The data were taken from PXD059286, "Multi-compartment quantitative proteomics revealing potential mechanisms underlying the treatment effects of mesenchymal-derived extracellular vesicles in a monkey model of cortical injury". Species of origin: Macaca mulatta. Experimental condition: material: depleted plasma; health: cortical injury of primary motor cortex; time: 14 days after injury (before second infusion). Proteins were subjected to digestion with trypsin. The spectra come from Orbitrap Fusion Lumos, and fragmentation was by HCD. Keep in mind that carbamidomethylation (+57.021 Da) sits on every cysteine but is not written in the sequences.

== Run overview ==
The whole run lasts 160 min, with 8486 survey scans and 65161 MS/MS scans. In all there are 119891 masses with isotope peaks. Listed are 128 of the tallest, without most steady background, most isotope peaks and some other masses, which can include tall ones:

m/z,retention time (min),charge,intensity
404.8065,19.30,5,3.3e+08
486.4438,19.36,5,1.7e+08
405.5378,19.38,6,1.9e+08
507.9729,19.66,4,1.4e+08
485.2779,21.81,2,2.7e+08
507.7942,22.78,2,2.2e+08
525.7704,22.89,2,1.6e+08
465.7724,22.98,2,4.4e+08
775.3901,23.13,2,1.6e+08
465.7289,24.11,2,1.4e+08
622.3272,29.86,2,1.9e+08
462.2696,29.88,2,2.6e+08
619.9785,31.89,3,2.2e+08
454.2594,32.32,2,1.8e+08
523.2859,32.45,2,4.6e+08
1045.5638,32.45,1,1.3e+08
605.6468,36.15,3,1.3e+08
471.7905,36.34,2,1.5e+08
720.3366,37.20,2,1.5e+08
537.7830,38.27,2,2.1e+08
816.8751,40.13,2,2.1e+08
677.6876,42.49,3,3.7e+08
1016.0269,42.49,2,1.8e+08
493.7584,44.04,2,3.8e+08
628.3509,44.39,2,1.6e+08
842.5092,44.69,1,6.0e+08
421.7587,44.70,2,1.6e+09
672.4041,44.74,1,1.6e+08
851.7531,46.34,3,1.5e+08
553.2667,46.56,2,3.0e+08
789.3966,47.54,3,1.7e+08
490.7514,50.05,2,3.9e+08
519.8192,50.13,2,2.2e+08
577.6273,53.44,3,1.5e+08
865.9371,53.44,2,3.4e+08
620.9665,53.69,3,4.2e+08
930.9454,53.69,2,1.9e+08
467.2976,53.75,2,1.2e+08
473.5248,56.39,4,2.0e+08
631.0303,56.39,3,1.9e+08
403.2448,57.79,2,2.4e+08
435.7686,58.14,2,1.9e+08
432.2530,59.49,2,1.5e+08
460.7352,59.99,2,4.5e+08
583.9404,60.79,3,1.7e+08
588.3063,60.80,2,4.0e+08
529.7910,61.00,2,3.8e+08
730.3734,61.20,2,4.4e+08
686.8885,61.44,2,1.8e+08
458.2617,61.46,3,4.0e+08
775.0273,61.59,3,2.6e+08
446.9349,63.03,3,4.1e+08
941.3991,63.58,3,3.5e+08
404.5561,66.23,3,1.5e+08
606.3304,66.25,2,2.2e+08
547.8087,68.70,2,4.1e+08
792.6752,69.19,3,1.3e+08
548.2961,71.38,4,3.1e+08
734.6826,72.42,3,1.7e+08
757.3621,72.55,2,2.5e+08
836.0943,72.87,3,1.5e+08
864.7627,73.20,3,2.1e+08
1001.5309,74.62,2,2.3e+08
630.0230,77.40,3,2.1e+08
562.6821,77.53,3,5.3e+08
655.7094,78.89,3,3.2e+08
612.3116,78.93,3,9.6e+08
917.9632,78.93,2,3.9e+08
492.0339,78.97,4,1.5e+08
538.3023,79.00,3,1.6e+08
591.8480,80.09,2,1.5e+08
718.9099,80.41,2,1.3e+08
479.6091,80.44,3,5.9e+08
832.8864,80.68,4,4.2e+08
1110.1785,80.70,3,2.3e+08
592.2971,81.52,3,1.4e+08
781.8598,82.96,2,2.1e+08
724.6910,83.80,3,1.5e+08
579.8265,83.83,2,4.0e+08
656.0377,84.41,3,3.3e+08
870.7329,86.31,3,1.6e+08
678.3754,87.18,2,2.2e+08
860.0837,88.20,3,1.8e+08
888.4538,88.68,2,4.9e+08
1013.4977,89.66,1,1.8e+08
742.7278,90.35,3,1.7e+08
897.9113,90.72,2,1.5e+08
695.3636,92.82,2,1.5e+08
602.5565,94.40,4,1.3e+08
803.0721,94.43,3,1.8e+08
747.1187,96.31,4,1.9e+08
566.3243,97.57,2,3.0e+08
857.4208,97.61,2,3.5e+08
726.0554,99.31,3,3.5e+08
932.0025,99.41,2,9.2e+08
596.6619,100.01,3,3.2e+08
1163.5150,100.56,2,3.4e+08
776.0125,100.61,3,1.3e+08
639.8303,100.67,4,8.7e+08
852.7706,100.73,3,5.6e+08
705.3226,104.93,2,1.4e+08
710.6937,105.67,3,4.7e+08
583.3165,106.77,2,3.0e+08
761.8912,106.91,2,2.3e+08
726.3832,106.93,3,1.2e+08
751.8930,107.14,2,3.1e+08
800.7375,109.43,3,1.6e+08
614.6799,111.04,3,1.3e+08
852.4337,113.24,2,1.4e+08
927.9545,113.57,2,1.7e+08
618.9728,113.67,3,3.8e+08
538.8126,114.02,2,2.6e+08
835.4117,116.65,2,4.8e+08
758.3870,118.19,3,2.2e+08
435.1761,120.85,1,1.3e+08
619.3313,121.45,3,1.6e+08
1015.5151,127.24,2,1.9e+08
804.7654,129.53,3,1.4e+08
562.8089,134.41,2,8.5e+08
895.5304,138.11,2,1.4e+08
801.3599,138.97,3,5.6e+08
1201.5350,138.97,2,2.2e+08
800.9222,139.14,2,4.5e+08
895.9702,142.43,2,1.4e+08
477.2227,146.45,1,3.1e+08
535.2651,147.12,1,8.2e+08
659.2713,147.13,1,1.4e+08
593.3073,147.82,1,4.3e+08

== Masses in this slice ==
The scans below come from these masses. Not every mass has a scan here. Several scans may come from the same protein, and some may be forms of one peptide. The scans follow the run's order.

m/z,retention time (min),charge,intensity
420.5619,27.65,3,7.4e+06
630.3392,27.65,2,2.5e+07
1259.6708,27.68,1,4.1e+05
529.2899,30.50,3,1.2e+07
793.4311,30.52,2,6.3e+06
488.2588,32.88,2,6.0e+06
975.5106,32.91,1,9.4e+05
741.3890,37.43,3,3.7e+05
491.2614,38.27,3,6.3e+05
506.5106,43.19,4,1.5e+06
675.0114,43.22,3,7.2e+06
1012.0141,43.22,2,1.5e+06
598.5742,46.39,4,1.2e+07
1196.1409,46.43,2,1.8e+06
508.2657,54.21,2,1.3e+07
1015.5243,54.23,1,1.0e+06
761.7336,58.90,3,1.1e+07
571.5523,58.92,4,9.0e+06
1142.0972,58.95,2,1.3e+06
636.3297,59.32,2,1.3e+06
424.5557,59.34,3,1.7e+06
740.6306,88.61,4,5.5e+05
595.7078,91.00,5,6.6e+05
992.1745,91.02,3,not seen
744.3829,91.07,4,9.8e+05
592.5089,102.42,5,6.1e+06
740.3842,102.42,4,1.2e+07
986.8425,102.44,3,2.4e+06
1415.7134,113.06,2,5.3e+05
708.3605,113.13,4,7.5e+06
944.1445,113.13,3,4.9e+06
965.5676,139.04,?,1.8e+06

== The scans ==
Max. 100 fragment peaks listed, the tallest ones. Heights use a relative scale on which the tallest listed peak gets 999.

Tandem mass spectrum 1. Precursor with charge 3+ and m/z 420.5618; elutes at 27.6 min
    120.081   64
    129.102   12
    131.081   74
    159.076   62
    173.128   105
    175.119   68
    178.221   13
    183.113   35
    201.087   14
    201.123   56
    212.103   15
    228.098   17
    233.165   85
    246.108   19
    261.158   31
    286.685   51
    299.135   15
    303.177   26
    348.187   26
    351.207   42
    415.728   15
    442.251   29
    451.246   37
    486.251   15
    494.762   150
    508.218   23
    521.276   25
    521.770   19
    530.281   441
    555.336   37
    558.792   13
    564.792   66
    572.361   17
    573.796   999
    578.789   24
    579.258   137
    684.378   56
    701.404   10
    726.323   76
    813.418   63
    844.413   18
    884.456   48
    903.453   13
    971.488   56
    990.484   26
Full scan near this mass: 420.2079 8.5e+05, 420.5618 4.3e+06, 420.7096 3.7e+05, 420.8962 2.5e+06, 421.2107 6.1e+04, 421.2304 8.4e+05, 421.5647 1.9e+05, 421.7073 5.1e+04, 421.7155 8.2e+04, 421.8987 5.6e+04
Best match: ISASAEELRQR (99%)
Annotated peaks: 573.80 [y10^2+], 530.28 [y9^2+], 494.76 [y8^2+], 173.13 [a2], 131.08 [SA-28 internal], 175.12 [y1], 564.79 [y10-18^2+], 813.42 [y6-17], 159.08 [SA internal], 971.49 [y8-17], 684.38 [y5-17], 201.12 [b2], 286.69 [y4^2+], 884.46 [y7-17], 351.21 [y5^2+], 555.34 [y4-17], 451.25 [y7^2+], 183.11 [b2-18], 442.25 [y3-17], 303.18 [y2], 521.28 [y9-18^2+], 521.77 [y9-17^2+], 246.11 [SAS internal], 228.10 [SAS-18 internal], 572.36 [y4], 486.25 [y8-17^2+], 415.73 [y6^2+], 201.09 [AE internal], 701.40 [y5]

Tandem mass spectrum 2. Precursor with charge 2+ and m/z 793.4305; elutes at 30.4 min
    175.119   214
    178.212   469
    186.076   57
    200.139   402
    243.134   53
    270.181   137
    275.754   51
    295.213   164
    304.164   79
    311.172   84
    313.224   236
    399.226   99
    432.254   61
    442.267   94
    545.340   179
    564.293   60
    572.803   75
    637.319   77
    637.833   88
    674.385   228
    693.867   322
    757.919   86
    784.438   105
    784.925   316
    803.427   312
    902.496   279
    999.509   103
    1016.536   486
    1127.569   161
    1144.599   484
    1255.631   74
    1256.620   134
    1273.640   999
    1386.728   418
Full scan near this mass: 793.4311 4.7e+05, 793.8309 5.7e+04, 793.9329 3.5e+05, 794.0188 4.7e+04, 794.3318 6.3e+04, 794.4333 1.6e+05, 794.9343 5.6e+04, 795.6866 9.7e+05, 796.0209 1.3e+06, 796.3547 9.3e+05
Best match: AKIEQNVEELKER (99%)
Annotated peaks: 1273.64 [y10], 1016.54 [y8], 1144.60 [y9], 1386.73 [y11], 200.14 [b2], 693.87 [y11^2+], 784.93 [parent-17^2+], 803.43 [y6], 902.50 [y7], 313.22 [b3], 674.39 [y5], 175.12 [y1], 545.34 [y4], 295.21 [b3-18], 1127.57 [y9-17], 1256.62 [y10-17], 999.51 [y8-17], 442.27 [b4], 757.92 [y12^2+], 304.16 [y2], 637.32 [y10^2+], 572.80 [y9^2+], 1255.63 [y10-18], 432.25 [y3], 564.29 [y9-17^2+], 243.13 [IE internal]

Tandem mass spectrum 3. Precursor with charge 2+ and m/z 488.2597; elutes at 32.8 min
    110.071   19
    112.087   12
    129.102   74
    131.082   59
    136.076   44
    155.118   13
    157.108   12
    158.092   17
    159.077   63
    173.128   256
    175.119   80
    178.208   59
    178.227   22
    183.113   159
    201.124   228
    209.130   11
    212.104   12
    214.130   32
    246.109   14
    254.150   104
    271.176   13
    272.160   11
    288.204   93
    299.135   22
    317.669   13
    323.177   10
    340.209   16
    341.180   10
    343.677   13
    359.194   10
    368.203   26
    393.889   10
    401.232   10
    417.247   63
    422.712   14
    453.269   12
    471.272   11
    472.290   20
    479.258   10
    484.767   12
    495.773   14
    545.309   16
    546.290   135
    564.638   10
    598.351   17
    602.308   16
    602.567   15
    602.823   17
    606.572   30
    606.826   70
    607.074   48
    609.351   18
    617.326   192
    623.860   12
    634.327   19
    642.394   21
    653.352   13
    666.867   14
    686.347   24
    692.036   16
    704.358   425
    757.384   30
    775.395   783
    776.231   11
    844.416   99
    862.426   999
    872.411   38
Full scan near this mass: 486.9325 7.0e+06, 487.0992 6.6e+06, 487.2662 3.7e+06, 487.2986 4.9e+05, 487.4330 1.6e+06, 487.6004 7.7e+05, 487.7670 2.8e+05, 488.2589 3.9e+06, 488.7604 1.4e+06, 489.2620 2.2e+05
Compared with scan 1, this peptide measures about 284.16 Da lighter. The peaks in common include that scan's b2 and y1. Moved by the same mass: scan 1's y4 to 288.20 (y2 here), y5 to 417.25 (y3 here).
Best match: ISASAEELR (99%)
Annotated peaks: 862.43 [y8], 775.40 [y7], 704.36 [y6], 173.13 [a2], 201.12 [b2], 617.33 [y5], 183.11 [b2-18], 546.29 [y4], 254.15 [b3-18], 844.42 [y8-18], 288.20 [y2], 175.12 [y1], 159.08 [SA internal], 417.25 [y3], 131.08 [SA-28 internal], 757.38 [y7-18], 686.35 [y6-18], 158.09 [y1-17], 246.11 [SAS internal], 422.71 [y8-18^2+], 271.18 [y2-17], 343.68 [y6-18^2+], 112.09 [imm. R-17], 157.11 [y1-18], 272.16 [b3], 479.26 [parent-18^2+], 359.19 [b4], 341.18 [b4-18]

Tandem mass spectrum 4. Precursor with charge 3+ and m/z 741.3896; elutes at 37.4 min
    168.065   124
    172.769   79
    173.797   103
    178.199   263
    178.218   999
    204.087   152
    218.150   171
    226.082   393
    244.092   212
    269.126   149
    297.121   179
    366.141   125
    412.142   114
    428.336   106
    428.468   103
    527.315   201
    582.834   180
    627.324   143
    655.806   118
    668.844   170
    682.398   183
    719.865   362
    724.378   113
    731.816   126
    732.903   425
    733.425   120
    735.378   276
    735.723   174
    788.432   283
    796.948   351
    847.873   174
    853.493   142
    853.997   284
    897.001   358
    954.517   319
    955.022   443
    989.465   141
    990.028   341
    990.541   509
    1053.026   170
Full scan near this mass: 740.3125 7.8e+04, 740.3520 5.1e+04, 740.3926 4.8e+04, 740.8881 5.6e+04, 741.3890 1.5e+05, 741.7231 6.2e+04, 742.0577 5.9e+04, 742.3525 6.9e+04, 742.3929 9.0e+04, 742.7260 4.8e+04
Best match: ENADSLQTSLRPHADQLKAK (90%)
Annotated peaks: 990.54 [y9-17], 955.02 [y17^2+ M+1], 226.08 [b2-18], 897.00 [y16^2+], 796.95 [y14^2+], 990.03 [y18^2+], 954.52 [y17^2+], 854.00 [y15^2+ M+1], 788.43 [y14-17^2+], 735.38 [parent-18^3+], 244.09 [b2], 682.40 [y12^2+], 297.12 [b3-18], 735.72 [parent-17^3+], 218.15 [y2], 853.49 [y15^2+], 412.14 [b4-18]

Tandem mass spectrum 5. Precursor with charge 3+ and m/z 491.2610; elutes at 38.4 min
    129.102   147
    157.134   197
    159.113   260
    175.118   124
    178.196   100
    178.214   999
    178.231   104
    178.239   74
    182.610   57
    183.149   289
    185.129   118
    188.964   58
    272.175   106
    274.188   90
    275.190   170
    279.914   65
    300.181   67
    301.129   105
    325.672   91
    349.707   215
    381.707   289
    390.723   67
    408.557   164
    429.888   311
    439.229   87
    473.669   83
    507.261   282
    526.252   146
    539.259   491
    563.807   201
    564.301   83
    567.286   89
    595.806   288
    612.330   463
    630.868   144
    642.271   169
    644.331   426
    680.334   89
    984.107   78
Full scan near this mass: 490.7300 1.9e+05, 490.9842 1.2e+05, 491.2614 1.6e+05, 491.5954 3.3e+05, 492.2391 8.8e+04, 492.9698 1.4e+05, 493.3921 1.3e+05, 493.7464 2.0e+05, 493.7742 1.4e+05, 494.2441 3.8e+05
Best match: LAPLAEDM[Oxidation]RGNLR (99%)
Annotated peaks: 539.26 [y9^2+], 612.33 [y11-64^2+], 644.33 [y11^2+], 429.89 [y11^3+], 381.71 [y6^2+], 595.81 [y10^2+], 507.26 [b9^2+], 349.71 [y6-64^2+], 563.81 [y10-64^2+], 157.13 [a2], 526.25 [PLAED internal], 175.12 [y1], 185.13 [b2]

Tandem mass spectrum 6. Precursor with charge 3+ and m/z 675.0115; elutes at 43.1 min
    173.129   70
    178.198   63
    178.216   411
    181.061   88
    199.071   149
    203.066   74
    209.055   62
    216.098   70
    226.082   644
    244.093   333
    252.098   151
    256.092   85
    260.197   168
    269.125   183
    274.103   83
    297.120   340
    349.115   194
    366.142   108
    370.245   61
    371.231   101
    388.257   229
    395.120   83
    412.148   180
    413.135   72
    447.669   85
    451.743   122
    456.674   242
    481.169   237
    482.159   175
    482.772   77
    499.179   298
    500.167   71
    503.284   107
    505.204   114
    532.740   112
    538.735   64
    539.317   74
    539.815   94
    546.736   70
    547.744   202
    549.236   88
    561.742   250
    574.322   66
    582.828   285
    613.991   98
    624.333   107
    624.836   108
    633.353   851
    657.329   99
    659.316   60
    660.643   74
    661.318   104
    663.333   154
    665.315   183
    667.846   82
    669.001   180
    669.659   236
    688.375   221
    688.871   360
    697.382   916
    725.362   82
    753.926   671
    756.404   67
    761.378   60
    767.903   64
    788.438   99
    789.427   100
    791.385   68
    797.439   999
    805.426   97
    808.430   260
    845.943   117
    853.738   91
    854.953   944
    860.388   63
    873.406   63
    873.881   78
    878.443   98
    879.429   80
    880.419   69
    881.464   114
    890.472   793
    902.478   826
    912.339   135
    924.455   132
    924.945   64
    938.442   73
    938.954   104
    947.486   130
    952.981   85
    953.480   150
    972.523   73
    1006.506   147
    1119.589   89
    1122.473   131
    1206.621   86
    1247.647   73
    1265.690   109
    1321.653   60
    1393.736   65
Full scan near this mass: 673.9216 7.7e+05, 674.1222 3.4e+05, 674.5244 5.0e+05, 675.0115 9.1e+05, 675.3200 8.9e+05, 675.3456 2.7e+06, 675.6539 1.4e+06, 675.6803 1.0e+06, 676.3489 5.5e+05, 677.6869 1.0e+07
Against scan 4, this peptide measures about 199.13 Da lighter. Shared peaks include scan 4's b2. Shifted by that mass, divided by the ion's charge: scan 4's y12^2+ to 582.83 (y10^2+ here), y14^2+ to 697.38 (y12^2+ here), y15^2+ to 753.93 (y13^2+ here), y16^2+ to 797.44 (y14^2+ here), y17^2+ to 854.95 (y15^2+ here).
Best match: ENADSLQTSLRPHADQLK (99%)
Annotated peaks: 797.44 [y14^2+], 854.95 [y15^2+], 697.38 [y12^2+], 633.35 [y11^2+], 890.47 [y16^2+], 753.93 [y13^2+], 226.08 [b2-18], 688.87 [y12-17^2+], 297.12 [b3-18], 244.09 [b2], 499.18 [b5-18], 582.83 [y10^2+], 808.43 [y7], 388.26 [y3], 688.38 [y12-18^2+], 412.15 [b4-18], 669.00 [parent-18^3+], 260.20 [y2], 947.49 [y17^2+], 845.94 [y15-18^2+], 881.46 [y16-18^2+], 1265.69 [y11], 624.84 [y11-17^2+], 503.28 [y4], 938.95 [b17^2+], 371.23 [y3-17], 788.44 [y14-18^2+], 539.82 [y9^2+ M+1], 256.09 [ADS-18 internal], 274.10 [ADS internal], 725.36 [b13^2+], 482.77 [y8^2+], 539.32 [y9^2+], 203.07 [DS internal], 413.14 [b4-17], 500.17 [b5-17], 216.10 [a2], 574.32 [y5], 873.41 [b16-18^2+], 370.25 [y3-18]

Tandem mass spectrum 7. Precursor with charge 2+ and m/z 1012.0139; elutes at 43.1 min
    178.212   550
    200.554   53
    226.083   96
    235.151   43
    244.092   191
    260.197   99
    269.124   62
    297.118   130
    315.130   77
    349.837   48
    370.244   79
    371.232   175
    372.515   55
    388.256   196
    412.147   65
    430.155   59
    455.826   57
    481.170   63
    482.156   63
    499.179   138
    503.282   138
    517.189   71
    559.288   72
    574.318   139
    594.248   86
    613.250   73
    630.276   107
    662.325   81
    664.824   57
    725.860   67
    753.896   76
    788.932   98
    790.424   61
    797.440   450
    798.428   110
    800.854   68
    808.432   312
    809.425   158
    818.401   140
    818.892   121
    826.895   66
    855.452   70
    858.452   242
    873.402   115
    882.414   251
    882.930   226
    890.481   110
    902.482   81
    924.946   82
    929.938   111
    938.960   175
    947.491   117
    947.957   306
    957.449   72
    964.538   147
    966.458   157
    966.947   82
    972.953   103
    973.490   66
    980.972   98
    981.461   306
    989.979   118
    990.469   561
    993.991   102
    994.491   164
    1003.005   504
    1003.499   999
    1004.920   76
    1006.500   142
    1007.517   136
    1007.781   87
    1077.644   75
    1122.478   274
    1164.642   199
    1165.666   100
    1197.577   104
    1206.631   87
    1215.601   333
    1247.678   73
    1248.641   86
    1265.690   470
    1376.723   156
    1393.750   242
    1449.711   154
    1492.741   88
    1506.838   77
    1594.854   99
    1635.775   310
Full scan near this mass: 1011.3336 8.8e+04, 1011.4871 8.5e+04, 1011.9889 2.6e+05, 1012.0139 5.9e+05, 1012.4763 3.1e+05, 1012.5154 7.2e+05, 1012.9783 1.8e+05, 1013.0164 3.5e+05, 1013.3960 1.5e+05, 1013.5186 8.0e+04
The same neutral mass as scan 6, in a different charge state and at about the same time. Shared peaks include scan 6's y3, y4, y5, y7, y11, y14^2+, y16^2+ and y17^2+.
Best match: ENADSLQTSLRPHADQLK (99%)
Annotated peaks: 1003.50 [parent-17^2+], 1003.01 [parent-18^2+], 1265.69 [y11], 797.44 [y14^2+], 1215.60 [b11], 808.43 [y7], 1635.78 [b15], 882.41 [b16^2+], 1393.75 [y12], 1164.64 [y10], 388.26 [y3], 244.09 [b2], 371.23 [y3-17], 938.96 [b17^2+], 1376.72 [y12-17], 1449.71 [b13], 964.54 [y8], 818.40 [b15^2+], 574.32 [y5], 503.28 [y4], 499.18 [b5-18], 297.12 [b3-18], 947.49 [y17^2+], 873.40 [b16-18^2+], 890.48 [y16^2+], 630.28 [b6], 1197.58 [b11-18], 260.20 [y2], 788.93 [y14-17^2+], 226.08 [b2-18], 662.33 [PHADQL internal], 370.24 [y3-18], 1506.84 [y13], 315.13 [b3], 613.25 [b6-17], 1247.68 [y11-18], 517.19 [b5], 412.15 [b4-18], 790.42 [y7-18], 430.16 [b4]

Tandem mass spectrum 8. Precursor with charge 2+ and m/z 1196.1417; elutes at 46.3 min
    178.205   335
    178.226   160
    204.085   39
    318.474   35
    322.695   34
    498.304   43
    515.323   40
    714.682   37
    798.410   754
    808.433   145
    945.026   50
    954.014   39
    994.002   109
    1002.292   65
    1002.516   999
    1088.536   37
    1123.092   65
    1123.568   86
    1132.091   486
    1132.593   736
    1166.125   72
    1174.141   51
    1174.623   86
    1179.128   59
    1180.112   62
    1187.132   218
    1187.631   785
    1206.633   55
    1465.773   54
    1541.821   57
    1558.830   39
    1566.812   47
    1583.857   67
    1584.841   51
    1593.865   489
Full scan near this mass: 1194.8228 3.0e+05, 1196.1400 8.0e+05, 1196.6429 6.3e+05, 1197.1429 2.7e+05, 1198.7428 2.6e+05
Against scan 7, the neutral mass is about 368.26 Da heavier. Recurring here: that scan's y7. Shifted by that mass, divided by the ion's charge: that scan's b4 to 798.41 (b7 here), b11 to 1583.86 (b14 here), b15^2+ to 1002.52 (b18^2+ here), b17^2+ to 1123.09 (b20^2+ here).
Best match: VLRENADSLQTSLRPHADQLK (90%)
Annotated peaks: 1002.52 [b18^2+], 1187.63 [parent-17^2+], 798.41 [b7], 1593.87 [y14], 1187.13 [parent-18^2+], 808.43 [y7], 994.00 [b18-17^2+], 1583.86 [b14], 1123.09 [b20^2+], 1566.81 [b14-17], 498.30 [b4]

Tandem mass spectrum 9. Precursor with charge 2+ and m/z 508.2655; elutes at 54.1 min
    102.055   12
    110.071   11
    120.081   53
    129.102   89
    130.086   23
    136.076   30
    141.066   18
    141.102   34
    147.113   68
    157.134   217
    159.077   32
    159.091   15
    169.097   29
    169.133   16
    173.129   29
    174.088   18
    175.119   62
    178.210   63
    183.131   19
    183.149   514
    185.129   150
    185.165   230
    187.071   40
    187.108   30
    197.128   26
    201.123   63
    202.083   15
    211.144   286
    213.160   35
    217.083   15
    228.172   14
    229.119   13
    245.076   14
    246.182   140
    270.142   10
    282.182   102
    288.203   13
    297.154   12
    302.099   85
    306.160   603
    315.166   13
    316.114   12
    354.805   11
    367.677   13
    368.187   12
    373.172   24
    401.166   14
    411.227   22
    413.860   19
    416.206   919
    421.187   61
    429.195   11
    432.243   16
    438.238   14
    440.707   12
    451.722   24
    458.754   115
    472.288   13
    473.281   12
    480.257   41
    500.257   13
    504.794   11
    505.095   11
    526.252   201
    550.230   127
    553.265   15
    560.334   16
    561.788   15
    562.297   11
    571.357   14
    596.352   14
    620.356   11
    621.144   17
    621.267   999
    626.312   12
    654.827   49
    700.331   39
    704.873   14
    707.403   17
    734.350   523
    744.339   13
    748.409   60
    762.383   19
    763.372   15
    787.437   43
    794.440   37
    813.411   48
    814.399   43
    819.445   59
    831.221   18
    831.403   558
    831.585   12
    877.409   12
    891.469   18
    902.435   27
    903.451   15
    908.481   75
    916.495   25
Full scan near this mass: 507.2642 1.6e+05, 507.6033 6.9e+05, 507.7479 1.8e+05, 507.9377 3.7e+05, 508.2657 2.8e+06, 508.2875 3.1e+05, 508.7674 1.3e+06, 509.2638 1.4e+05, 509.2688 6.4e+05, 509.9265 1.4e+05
Compared with scan 5, the neutral mass is about 456.24 Da lighter. Recurring here: that scan's b2 and y1. Shifted by that mass, divided by the ion's charge: that scan's y10^2+ to 367.68 (y6^2+ here), y11^2+ to 416.21 (y7^2+ here).
Best match: LAPLAEDMR (99%)
Annotated peaks: 621.27 [y5], 416.21 [y7^2+], 306.16 [y2], 831.40 [y7], 734.35 [y6], 183.15 [PL-28 internal], 211.14 [PL internal], 157.13 [a2], 526.25 [PLAED internal], 185.13 [b2], 550.23 [y4], 282.18 [b3], 175.12 [y1], 421.19 [y3], 141.10 [AP-28 internal], 169.10 [AP internal], 902.44 [y8], 451.72 [y8^2+], 411.23 [PLAE internal], 217.08 [ED-28 internal], 245.08 [ED internal], 367.68 [y6^2+], 102.06 [imm. E], 316.11 [AED internal], 429.20 [LAED internal]
Another precursor seems to contribute: LVGEDVNSFKADVK/3 at m/z 507.60, with 147.11 [y1], 213.16 [b2], 246.18 [y2], 432.24 [y4], 794.44 [y7], 814.40 [b8], 908.48 [y8]

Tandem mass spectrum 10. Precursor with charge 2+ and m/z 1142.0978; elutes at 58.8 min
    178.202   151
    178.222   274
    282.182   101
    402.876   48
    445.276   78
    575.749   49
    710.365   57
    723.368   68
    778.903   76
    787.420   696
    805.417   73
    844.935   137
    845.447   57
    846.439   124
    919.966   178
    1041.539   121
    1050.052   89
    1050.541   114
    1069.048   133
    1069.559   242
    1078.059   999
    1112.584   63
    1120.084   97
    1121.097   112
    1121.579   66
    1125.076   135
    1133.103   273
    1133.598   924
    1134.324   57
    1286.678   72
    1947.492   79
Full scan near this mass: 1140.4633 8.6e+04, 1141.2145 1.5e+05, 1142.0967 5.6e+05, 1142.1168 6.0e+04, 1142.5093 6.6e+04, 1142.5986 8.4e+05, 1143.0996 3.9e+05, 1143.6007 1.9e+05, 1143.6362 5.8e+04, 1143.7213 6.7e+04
Best match: LAPLAEDMRGNLRGNTEGLQK (90%)
Annotated peaks: 1133.60 [parent-17^2+], 787.42 [y14^2+], 1133.10 [parent-18^2+], 1069.56 [b20^2+ M+1], 919.97 [b17^2+], 844.94 [y15^2+], 1069.05 [b20^2+], 846.44 [y8], 1041.54 [y19-17^2+], 282.18 [b3], 1050.05 [y19^2+], 445.28 [y4], 778.90 [y14-17^2+], 1286.68 [y12], 710.37 [b7]

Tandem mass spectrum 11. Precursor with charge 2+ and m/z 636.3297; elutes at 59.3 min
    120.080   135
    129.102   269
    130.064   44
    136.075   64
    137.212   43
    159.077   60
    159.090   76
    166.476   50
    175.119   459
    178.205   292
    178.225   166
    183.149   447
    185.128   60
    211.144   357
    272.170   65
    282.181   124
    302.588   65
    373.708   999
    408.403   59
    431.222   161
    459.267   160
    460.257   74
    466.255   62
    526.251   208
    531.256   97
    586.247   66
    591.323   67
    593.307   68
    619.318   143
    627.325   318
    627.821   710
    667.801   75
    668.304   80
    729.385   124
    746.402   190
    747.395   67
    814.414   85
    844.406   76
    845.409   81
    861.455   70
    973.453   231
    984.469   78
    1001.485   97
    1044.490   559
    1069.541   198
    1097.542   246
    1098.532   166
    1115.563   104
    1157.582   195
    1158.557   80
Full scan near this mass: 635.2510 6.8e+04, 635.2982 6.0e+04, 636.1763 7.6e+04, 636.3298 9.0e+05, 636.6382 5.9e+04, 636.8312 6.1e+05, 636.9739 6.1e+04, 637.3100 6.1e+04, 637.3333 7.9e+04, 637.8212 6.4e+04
Best match: PLAEDMRGNLR (99%)
Annotated peaks: 373.71 [y6^2+], 627.82 [parent-17^2+], 1044.49 [y9-17], 175.12 [y1], 183.15 [a2], 211.14 [b2], 627.33 [parent-18^2+], 1097.54 [b10], 973.45 [y8-17], 526.25 [b5], 1069.54 [a10], 1157.58 [y10-17], 746.40 [y6], 431.22 [y7^2+], 459.27 [y4], 729.39 [y6-17], 282.18 [b3], 531.26 [y9^2+], 845.41 [y7-17 M+1], 844.41 [y7-17], 185.13 [LA internal]

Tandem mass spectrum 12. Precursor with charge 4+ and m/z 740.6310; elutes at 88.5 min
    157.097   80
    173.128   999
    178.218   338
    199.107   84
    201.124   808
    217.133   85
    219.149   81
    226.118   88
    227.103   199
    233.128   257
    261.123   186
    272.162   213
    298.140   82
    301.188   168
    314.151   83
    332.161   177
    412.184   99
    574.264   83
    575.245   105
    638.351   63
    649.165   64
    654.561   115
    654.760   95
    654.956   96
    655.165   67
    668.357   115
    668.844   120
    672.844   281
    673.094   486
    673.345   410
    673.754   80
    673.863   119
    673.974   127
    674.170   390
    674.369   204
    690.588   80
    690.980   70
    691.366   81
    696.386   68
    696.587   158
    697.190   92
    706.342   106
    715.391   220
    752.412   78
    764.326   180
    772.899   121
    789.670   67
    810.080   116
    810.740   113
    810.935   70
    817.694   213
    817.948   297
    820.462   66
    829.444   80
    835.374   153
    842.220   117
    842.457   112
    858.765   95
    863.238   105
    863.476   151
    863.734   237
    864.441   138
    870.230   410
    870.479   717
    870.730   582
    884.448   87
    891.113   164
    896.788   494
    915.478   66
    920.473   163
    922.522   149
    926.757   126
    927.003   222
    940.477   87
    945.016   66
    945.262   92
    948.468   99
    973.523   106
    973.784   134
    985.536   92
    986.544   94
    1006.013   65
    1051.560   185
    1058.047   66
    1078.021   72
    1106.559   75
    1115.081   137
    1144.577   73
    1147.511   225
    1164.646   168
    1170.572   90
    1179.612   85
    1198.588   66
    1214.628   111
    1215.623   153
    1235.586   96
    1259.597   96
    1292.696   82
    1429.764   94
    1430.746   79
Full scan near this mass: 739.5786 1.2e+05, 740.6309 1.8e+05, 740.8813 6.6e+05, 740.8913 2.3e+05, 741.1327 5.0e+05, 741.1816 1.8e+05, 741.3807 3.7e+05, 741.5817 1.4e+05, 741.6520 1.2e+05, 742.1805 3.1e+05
Best match: SLAPYAQDAQEKLN[Deamidated]HQLEGLAFQMKK (98%)
Annotated peaks: 173.13 [a2], 201.12 [b2], 896.79 [y23^3+], 673.09 [y23^4+ M+1], 673.35 [y23^4+ M+2], 672.84 [y23^4+], 715.39 [y12^2+], 272.16 [b3], 1051.56 [y9], 332.16 [APY internal], 1164.65 [y10], 920.47 [y24^3+], 922.52 [y8], 864.44 [y22^3+], 1115.08 [y19^2+], 772.90 [y13^2+], 810.08 [y21^3+], 1214.63 [y21^2+], 575.25 [PYAQD internal], 1429.76 [y12], 1170.57 [y20-17^2+], 1292.70 [y11], 829.44 [y14^2+], 752.41 [y6], 1106.56 [y19-17^2+], 638.35 [y11-17^2+]

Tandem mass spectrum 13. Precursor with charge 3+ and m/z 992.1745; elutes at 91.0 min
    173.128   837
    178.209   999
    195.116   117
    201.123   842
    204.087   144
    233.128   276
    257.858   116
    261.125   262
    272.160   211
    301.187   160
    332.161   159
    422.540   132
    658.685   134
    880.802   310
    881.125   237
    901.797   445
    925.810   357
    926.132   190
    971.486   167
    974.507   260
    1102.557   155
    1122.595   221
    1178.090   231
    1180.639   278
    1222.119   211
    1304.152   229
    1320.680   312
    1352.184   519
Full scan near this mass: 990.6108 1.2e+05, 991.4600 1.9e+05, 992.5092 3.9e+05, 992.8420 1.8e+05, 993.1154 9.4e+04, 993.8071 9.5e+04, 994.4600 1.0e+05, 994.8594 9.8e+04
Against scan 12, the neutral mass is about 15.01 Da heavier. Shared peaks include scan 12's b2 and b3. Moved by the same mass, divided by the ion's charge: that scan's y21^2+ to 1222.12.
Best match: SLAPYAQDAQEKLNHQLEGLAFQM[Oxidation]KK (60%)
Annotated peaks: 201.12 [b2], 173.13 [a2], 1352.18 [y23^2+], 1180.64 [y10], 1178.09 [y20-17^2+], 272.16 [b3], 1222.12 [y21^2+], 332.16 [APY internal]

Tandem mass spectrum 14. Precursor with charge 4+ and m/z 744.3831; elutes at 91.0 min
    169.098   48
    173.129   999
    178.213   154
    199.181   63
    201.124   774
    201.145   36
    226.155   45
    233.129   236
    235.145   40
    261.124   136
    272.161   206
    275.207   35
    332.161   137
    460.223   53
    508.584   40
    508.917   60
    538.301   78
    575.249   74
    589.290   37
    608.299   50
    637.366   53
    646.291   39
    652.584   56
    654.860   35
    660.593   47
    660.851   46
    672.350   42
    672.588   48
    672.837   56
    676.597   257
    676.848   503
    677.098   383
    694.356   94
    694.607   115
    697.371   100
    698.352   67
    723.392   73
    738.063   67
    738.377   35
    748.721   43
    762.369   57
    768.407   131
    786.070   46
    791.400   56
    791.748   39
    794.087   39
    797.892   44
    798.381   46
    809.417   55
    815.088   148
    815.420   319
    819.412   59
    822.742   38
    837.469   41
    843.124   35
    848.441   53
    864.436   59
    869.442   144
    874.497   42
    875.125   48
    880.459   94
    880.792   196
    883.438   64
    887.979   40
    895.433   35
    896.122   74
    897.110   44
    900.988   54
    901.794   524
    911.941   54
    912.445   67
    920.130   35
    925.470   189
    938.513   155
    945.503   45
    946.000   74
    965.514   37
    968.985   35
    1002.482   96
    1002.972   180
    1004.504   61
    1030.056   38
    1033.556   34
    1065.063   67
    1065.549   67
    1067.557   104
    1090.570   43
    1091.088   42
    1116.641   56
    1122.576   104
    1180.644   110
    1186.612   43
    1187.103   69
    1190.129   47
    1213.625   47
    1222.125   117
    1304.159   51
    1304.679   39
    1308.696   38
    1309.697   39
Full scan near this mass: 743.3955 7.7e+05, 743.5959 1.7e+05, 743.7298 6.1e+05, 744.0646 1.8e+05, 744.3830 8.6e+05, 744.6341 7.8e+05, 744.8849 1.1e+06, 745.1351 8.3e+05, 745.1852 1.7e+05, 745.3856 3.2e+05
Relative to scan 12, the neutral mass is about 15.01 Da heavier. Shared peaks include scan 12's b2 and b3. Moved by the same mass, divided by the ion's charge: that scan's y19^2+ to 1122.58, y21^2+ to 1222.13, y21^3+ to 815.09, y22^3+ to 869.44, y23^3+ to 901.79.
Best match: SLAPYAQDAQEKLNHQLEGLAFQM[Oxidation]KK (99%)
Annotated peaks: 173.13 [a2], 201.12 [b2], 901.79 [y23^3+], 676.85 [y23^4+ M+1], 677.10 [y23^4+ M+2], 815.42 [y21^3+ M+1], 676.60 [y23^4+], 233.13 [y5^3+], 272.16 [b3], 925.47 [y24^3+], 938.51 [y8], 815.09 [y21^3+], 869.44 [y22^3+], 332.16 [APY internal], 261.12 [PY internal], 768.41 [y6], 1222.13 [y21^2+], 694.61 [y24^4+ M+1], 1180.64 [y10], 1067.56 [y9], 1122.58 [y19^2+], 697.37 [y5], 694.36 [y24^4+], 575.25 [PYAQD internal], 1187.10 [y20^2+ M+1], 1065.06 [y18^2+], 1116.64 [y10-64], 791.40 [y20^3+], 900.99 [y15^2+], 460.22 [PYAQ internal], 169.10 [AP internal], 1190.13 [y21-64^2+], 748.72 [y19^3+], 1186.61 [y20^2+], 1309.70 [y11 M+1], 1308.70 [y11], 965.51 [y16^2+], 275.21 [y2], 654.86 [y11^2+]

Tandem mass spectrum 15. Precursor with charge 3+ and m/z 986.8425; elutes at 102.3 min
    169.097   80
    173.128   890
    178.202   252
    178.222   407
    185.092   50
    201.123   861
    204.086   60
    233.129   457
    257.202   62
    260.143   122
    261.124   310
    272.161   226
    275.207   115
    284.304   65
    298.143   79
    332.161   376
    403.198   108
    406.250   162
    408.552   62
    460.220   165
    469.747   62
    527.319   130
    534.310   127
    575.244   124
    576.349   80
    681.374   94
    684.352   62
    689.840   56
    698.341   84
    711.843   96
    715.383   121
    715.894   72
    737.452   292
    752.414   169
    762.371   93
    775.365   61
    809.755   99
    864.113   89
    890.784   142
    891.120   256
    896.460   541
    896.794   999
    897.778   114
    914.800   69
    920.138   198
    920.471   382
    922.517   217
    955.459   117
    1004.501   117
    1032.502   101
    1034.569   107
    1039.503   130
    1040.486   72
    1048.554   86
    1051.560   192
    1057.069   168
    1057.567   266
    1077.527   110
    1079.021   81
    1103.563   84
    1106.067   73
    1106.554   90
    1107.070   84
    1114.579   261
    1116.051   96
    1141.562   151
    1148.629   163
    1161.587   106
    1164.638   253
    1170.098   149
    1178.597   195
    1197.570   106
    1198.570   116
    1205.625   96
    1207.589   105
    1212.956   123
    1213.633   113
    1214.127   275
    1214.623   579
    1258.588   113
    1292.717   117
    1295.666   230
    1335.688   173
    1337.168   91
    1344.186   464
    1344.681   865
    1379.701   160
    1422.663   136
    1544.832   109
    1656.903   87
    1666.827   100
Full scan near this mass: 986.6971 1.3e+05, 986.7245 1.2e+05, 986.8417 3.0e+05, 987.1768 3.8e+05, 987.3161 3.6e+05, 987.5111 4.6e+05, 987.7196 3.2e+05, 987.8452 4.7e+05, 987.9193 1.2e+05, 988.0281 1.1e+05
Relative to scan 12, this peptide measures about 0.99 Da lighter. Recurring here: scan 12's b2, b3, y6, y8, y9, y10, y11 and y12^2+. Shifted by that mass, divided by the ion's charge: scan 12's y19^2+ to 1114.58, y21^2+ to 1214.13, y23^3+ to 896.46, y24^3+ to 920.14.
Best match: SLAPYAQDAQEKLNHQLEGLAFQMKK (99%)
Annotated peaks: 896.79 [y23^3+ M+1], 173.13 [a2], 1344.68 [y23^2+ M+1], 201.12 [b2], 1214.62 [y21^2+ M+1], 896.46 [y23^3+], 1344.19 [y23^2+], 920.47 [y24^3+ M+1], 332.16 [APY internal], 1214.13 [y21^2+], 1057.57 [y18^2+ M+1], 1114.58 [y19^2+], 1164.64 [y10], 1295.67 [y22^2+], 272.16 [b3], 922.52 [y8], 920.14 [y24^3+], 1178.60 [y20^2+], 1051.56 [y9], 1335.69 [y23-17^2+], 752.41 [y6], 1057.07 [y18^2+], 460.22 [PYAQ internal], 406.25 [y3], 1379.70 [y24^2+], 1170.10 [y20-17^2+], 534.31 [y4], 575.24 [PYAQD internal], 715.38 [y12^2+], 1292.72 [y11], 275.21 [y2], 403.20 [APYA internal], 1666.83 [b15], 1205.63 [y21-17^2+], 681.37 [y5], 1656.90 [y14], 1048.55 [y18-17^2+], 1106.07 [y19-17^2+]

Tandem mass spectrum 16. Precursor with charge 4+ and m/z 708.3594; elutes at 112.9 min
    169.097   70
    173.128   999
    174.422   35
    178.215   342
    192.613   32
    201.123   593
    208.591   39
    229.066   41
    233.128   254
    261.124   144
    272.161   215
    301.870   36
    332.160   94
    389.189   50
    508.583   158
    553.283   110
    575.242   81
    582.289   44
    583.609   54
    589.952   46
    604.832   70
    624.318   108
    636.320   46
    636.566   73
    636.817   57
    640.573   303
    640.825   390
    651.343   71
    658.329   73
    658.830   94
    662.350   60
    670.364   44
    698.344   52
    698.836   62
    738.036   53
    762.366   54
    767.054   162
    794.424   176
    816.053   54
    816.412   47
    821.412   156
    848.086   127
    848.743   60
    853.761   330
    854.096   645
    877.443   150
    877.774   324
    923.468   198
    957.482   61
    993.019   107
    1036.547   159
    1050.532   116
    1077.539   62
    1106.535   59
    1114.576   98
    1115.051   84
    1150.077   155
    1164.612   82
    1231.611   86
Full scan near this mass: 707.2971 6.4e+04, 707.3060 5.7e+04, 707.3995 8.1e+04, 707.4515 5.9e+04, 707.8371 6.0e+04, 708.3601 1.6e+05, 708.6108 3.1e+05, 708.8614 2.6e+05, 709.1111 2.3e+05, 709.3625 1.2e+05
Compared with scan 15, the neutral mass is about 128.10 Da lighter. Shared peaks include scan 15's b2 and b3. Moved by the same mass: scan 15's y5 to 553.28 (y4 here), y6 to 624.32 (y5 here), y8 to 794.42 (y7 here), y9 to 923.47 (y8 here), y10 to 1036.55 (y9 here).
Best match: SLAPYAQDAQEKLNHQLEGLAFQMK (99%)
Annotated peaks: 173.13 [a2], 854.10 [y22^3+ M+1], 201.12 [b2], 640.83 [y22^4+ M+1], 853.76 [y22^3+], 877.77 [y23^3+ M+1], 640.57 [y22^4+], 272.16 [b3], 923.47 [y8], 794.42 [y7], 767.05 [y20^3+], 1036.55 [y9], 821.41 [y21^3+], 1150.08 [y20^2+], 877.44 [y23^3+], 261.12 [y2-17], 1050.53 [y18^2+], 553.28 [y4], 624.32 [y5], 993.02 [y17^2+], 332.16 [APY internal], 1231.61 [y21^2+], 1164.61 [y10], 658.33 [y23^4+], 651.34 [y11^2+], 169.10 [AP internal], 662.35 [y17^3+], 389.19 [y3-17]

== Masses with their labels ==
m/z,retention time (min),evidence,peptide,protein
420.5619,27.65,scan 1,ISASAEELRQR,APOA4
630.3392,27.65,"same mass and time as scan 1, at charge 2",ISASAEELRQR,APOA4
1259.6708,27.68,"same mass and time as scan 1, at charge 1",ISASAEELRQR,APOA4
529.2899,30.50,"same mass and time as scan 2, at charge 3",AKIEQNVEELKER,APOA4
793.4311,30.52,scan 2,AKIEQNVEELKER,APOA4
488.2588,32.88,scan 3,ISASAEELR,APOA4
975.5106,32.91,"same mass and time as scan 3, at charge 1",ISASAEELR,APOA4
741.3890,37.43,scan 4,ENADSLQTSLRPHADQLKAK,APOA4
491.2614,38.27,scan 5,LAPLAEDM[Oxidation]RGNLR,APOA4
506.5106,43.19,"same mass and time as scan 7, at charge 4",ENADSLQTSLRPHADQLK,APOA4
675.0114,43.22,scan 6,ENADSLQTSLRPHADQLK,APOA4
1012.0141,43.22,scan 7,ENADSLQTSLRPHADQLK,APOA4
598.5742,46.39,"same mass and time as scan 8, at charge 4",VLRENADSLQTSLRPHADQLK,APOA4
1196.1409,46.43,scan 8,VLRENADSLQTSLRPHADQLK,APOA4
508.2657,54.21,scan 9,LAPLAEDMR,APOA4
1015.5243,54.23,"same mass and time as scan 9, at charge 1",LAPLAEDMR,APOA4
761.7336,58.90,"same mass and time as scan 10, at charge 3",LAPLAEDMRGNLRGNTEGLQK,APOA4
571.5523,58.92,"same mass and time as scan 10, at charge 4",LAPLAEDMRGNLRGNTEGLQK,APOA4
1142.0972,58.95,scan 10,LAPLAEDMRGNLRGNTEGLQK,APOA4
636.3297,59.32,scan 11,PLAEDMRGNLR,APOA4
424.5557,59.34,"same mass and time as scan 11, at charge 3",PLAEDMRGNLR,APOA4
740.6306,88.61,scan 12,SLAPYAQDAQEKLN[Deamidated]HQLEGLAFQMKK,APOA4
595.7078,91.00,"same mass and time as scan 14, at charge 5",SLAPYAQDAQEKLNHQLEGLAFQM[Oxidation]KK,APOA4
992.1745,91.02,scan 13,SLAPYAQDAQEKLNHQLEGLAFQM[Oxidation]KK (uncertain),"APOA4, if the peptide is right"
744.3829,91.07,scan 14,SLAPYAQDAQEKLNHQLEGLAFQM[Oxidation]KK,APOA4
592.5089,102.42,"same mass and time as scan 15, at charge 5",SLAPYAQDAQEKLNHQLEGLAFQMKK,APOA4
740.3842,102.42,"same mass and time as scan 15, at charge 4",SLAPYAQDAQEKLNHQLEGLAFQMKK,APOA4
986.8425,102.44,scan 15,SLAPYAQDAQEKLNHQLEGLAFQMKK,APOA4
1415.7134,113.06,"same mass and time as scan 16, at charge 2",SLAPYAQDAQEKLNHQLEGLAFQMK,APOA4
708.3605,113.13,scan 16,SLAPYAQDAQEKLNHQLEGLAFQMK,APOA4
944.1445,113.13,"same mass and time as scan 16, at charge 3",SLAPYAQDAQEKLNHQLEGLAFQMK,APOA4
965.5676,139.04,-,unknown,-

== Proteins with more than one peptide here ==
- Scans 1, 2, 3, 4, 5, 6, 7, 8, 9, 10, 11, 12, 14, 15 and 16: 12 peptides of Apolipoprotein A-IV (APOA4, F7FQN6). These scans cover residues 167-200, 222-247 and 256-287 of its 441 residues. Scan 13 may belong here too.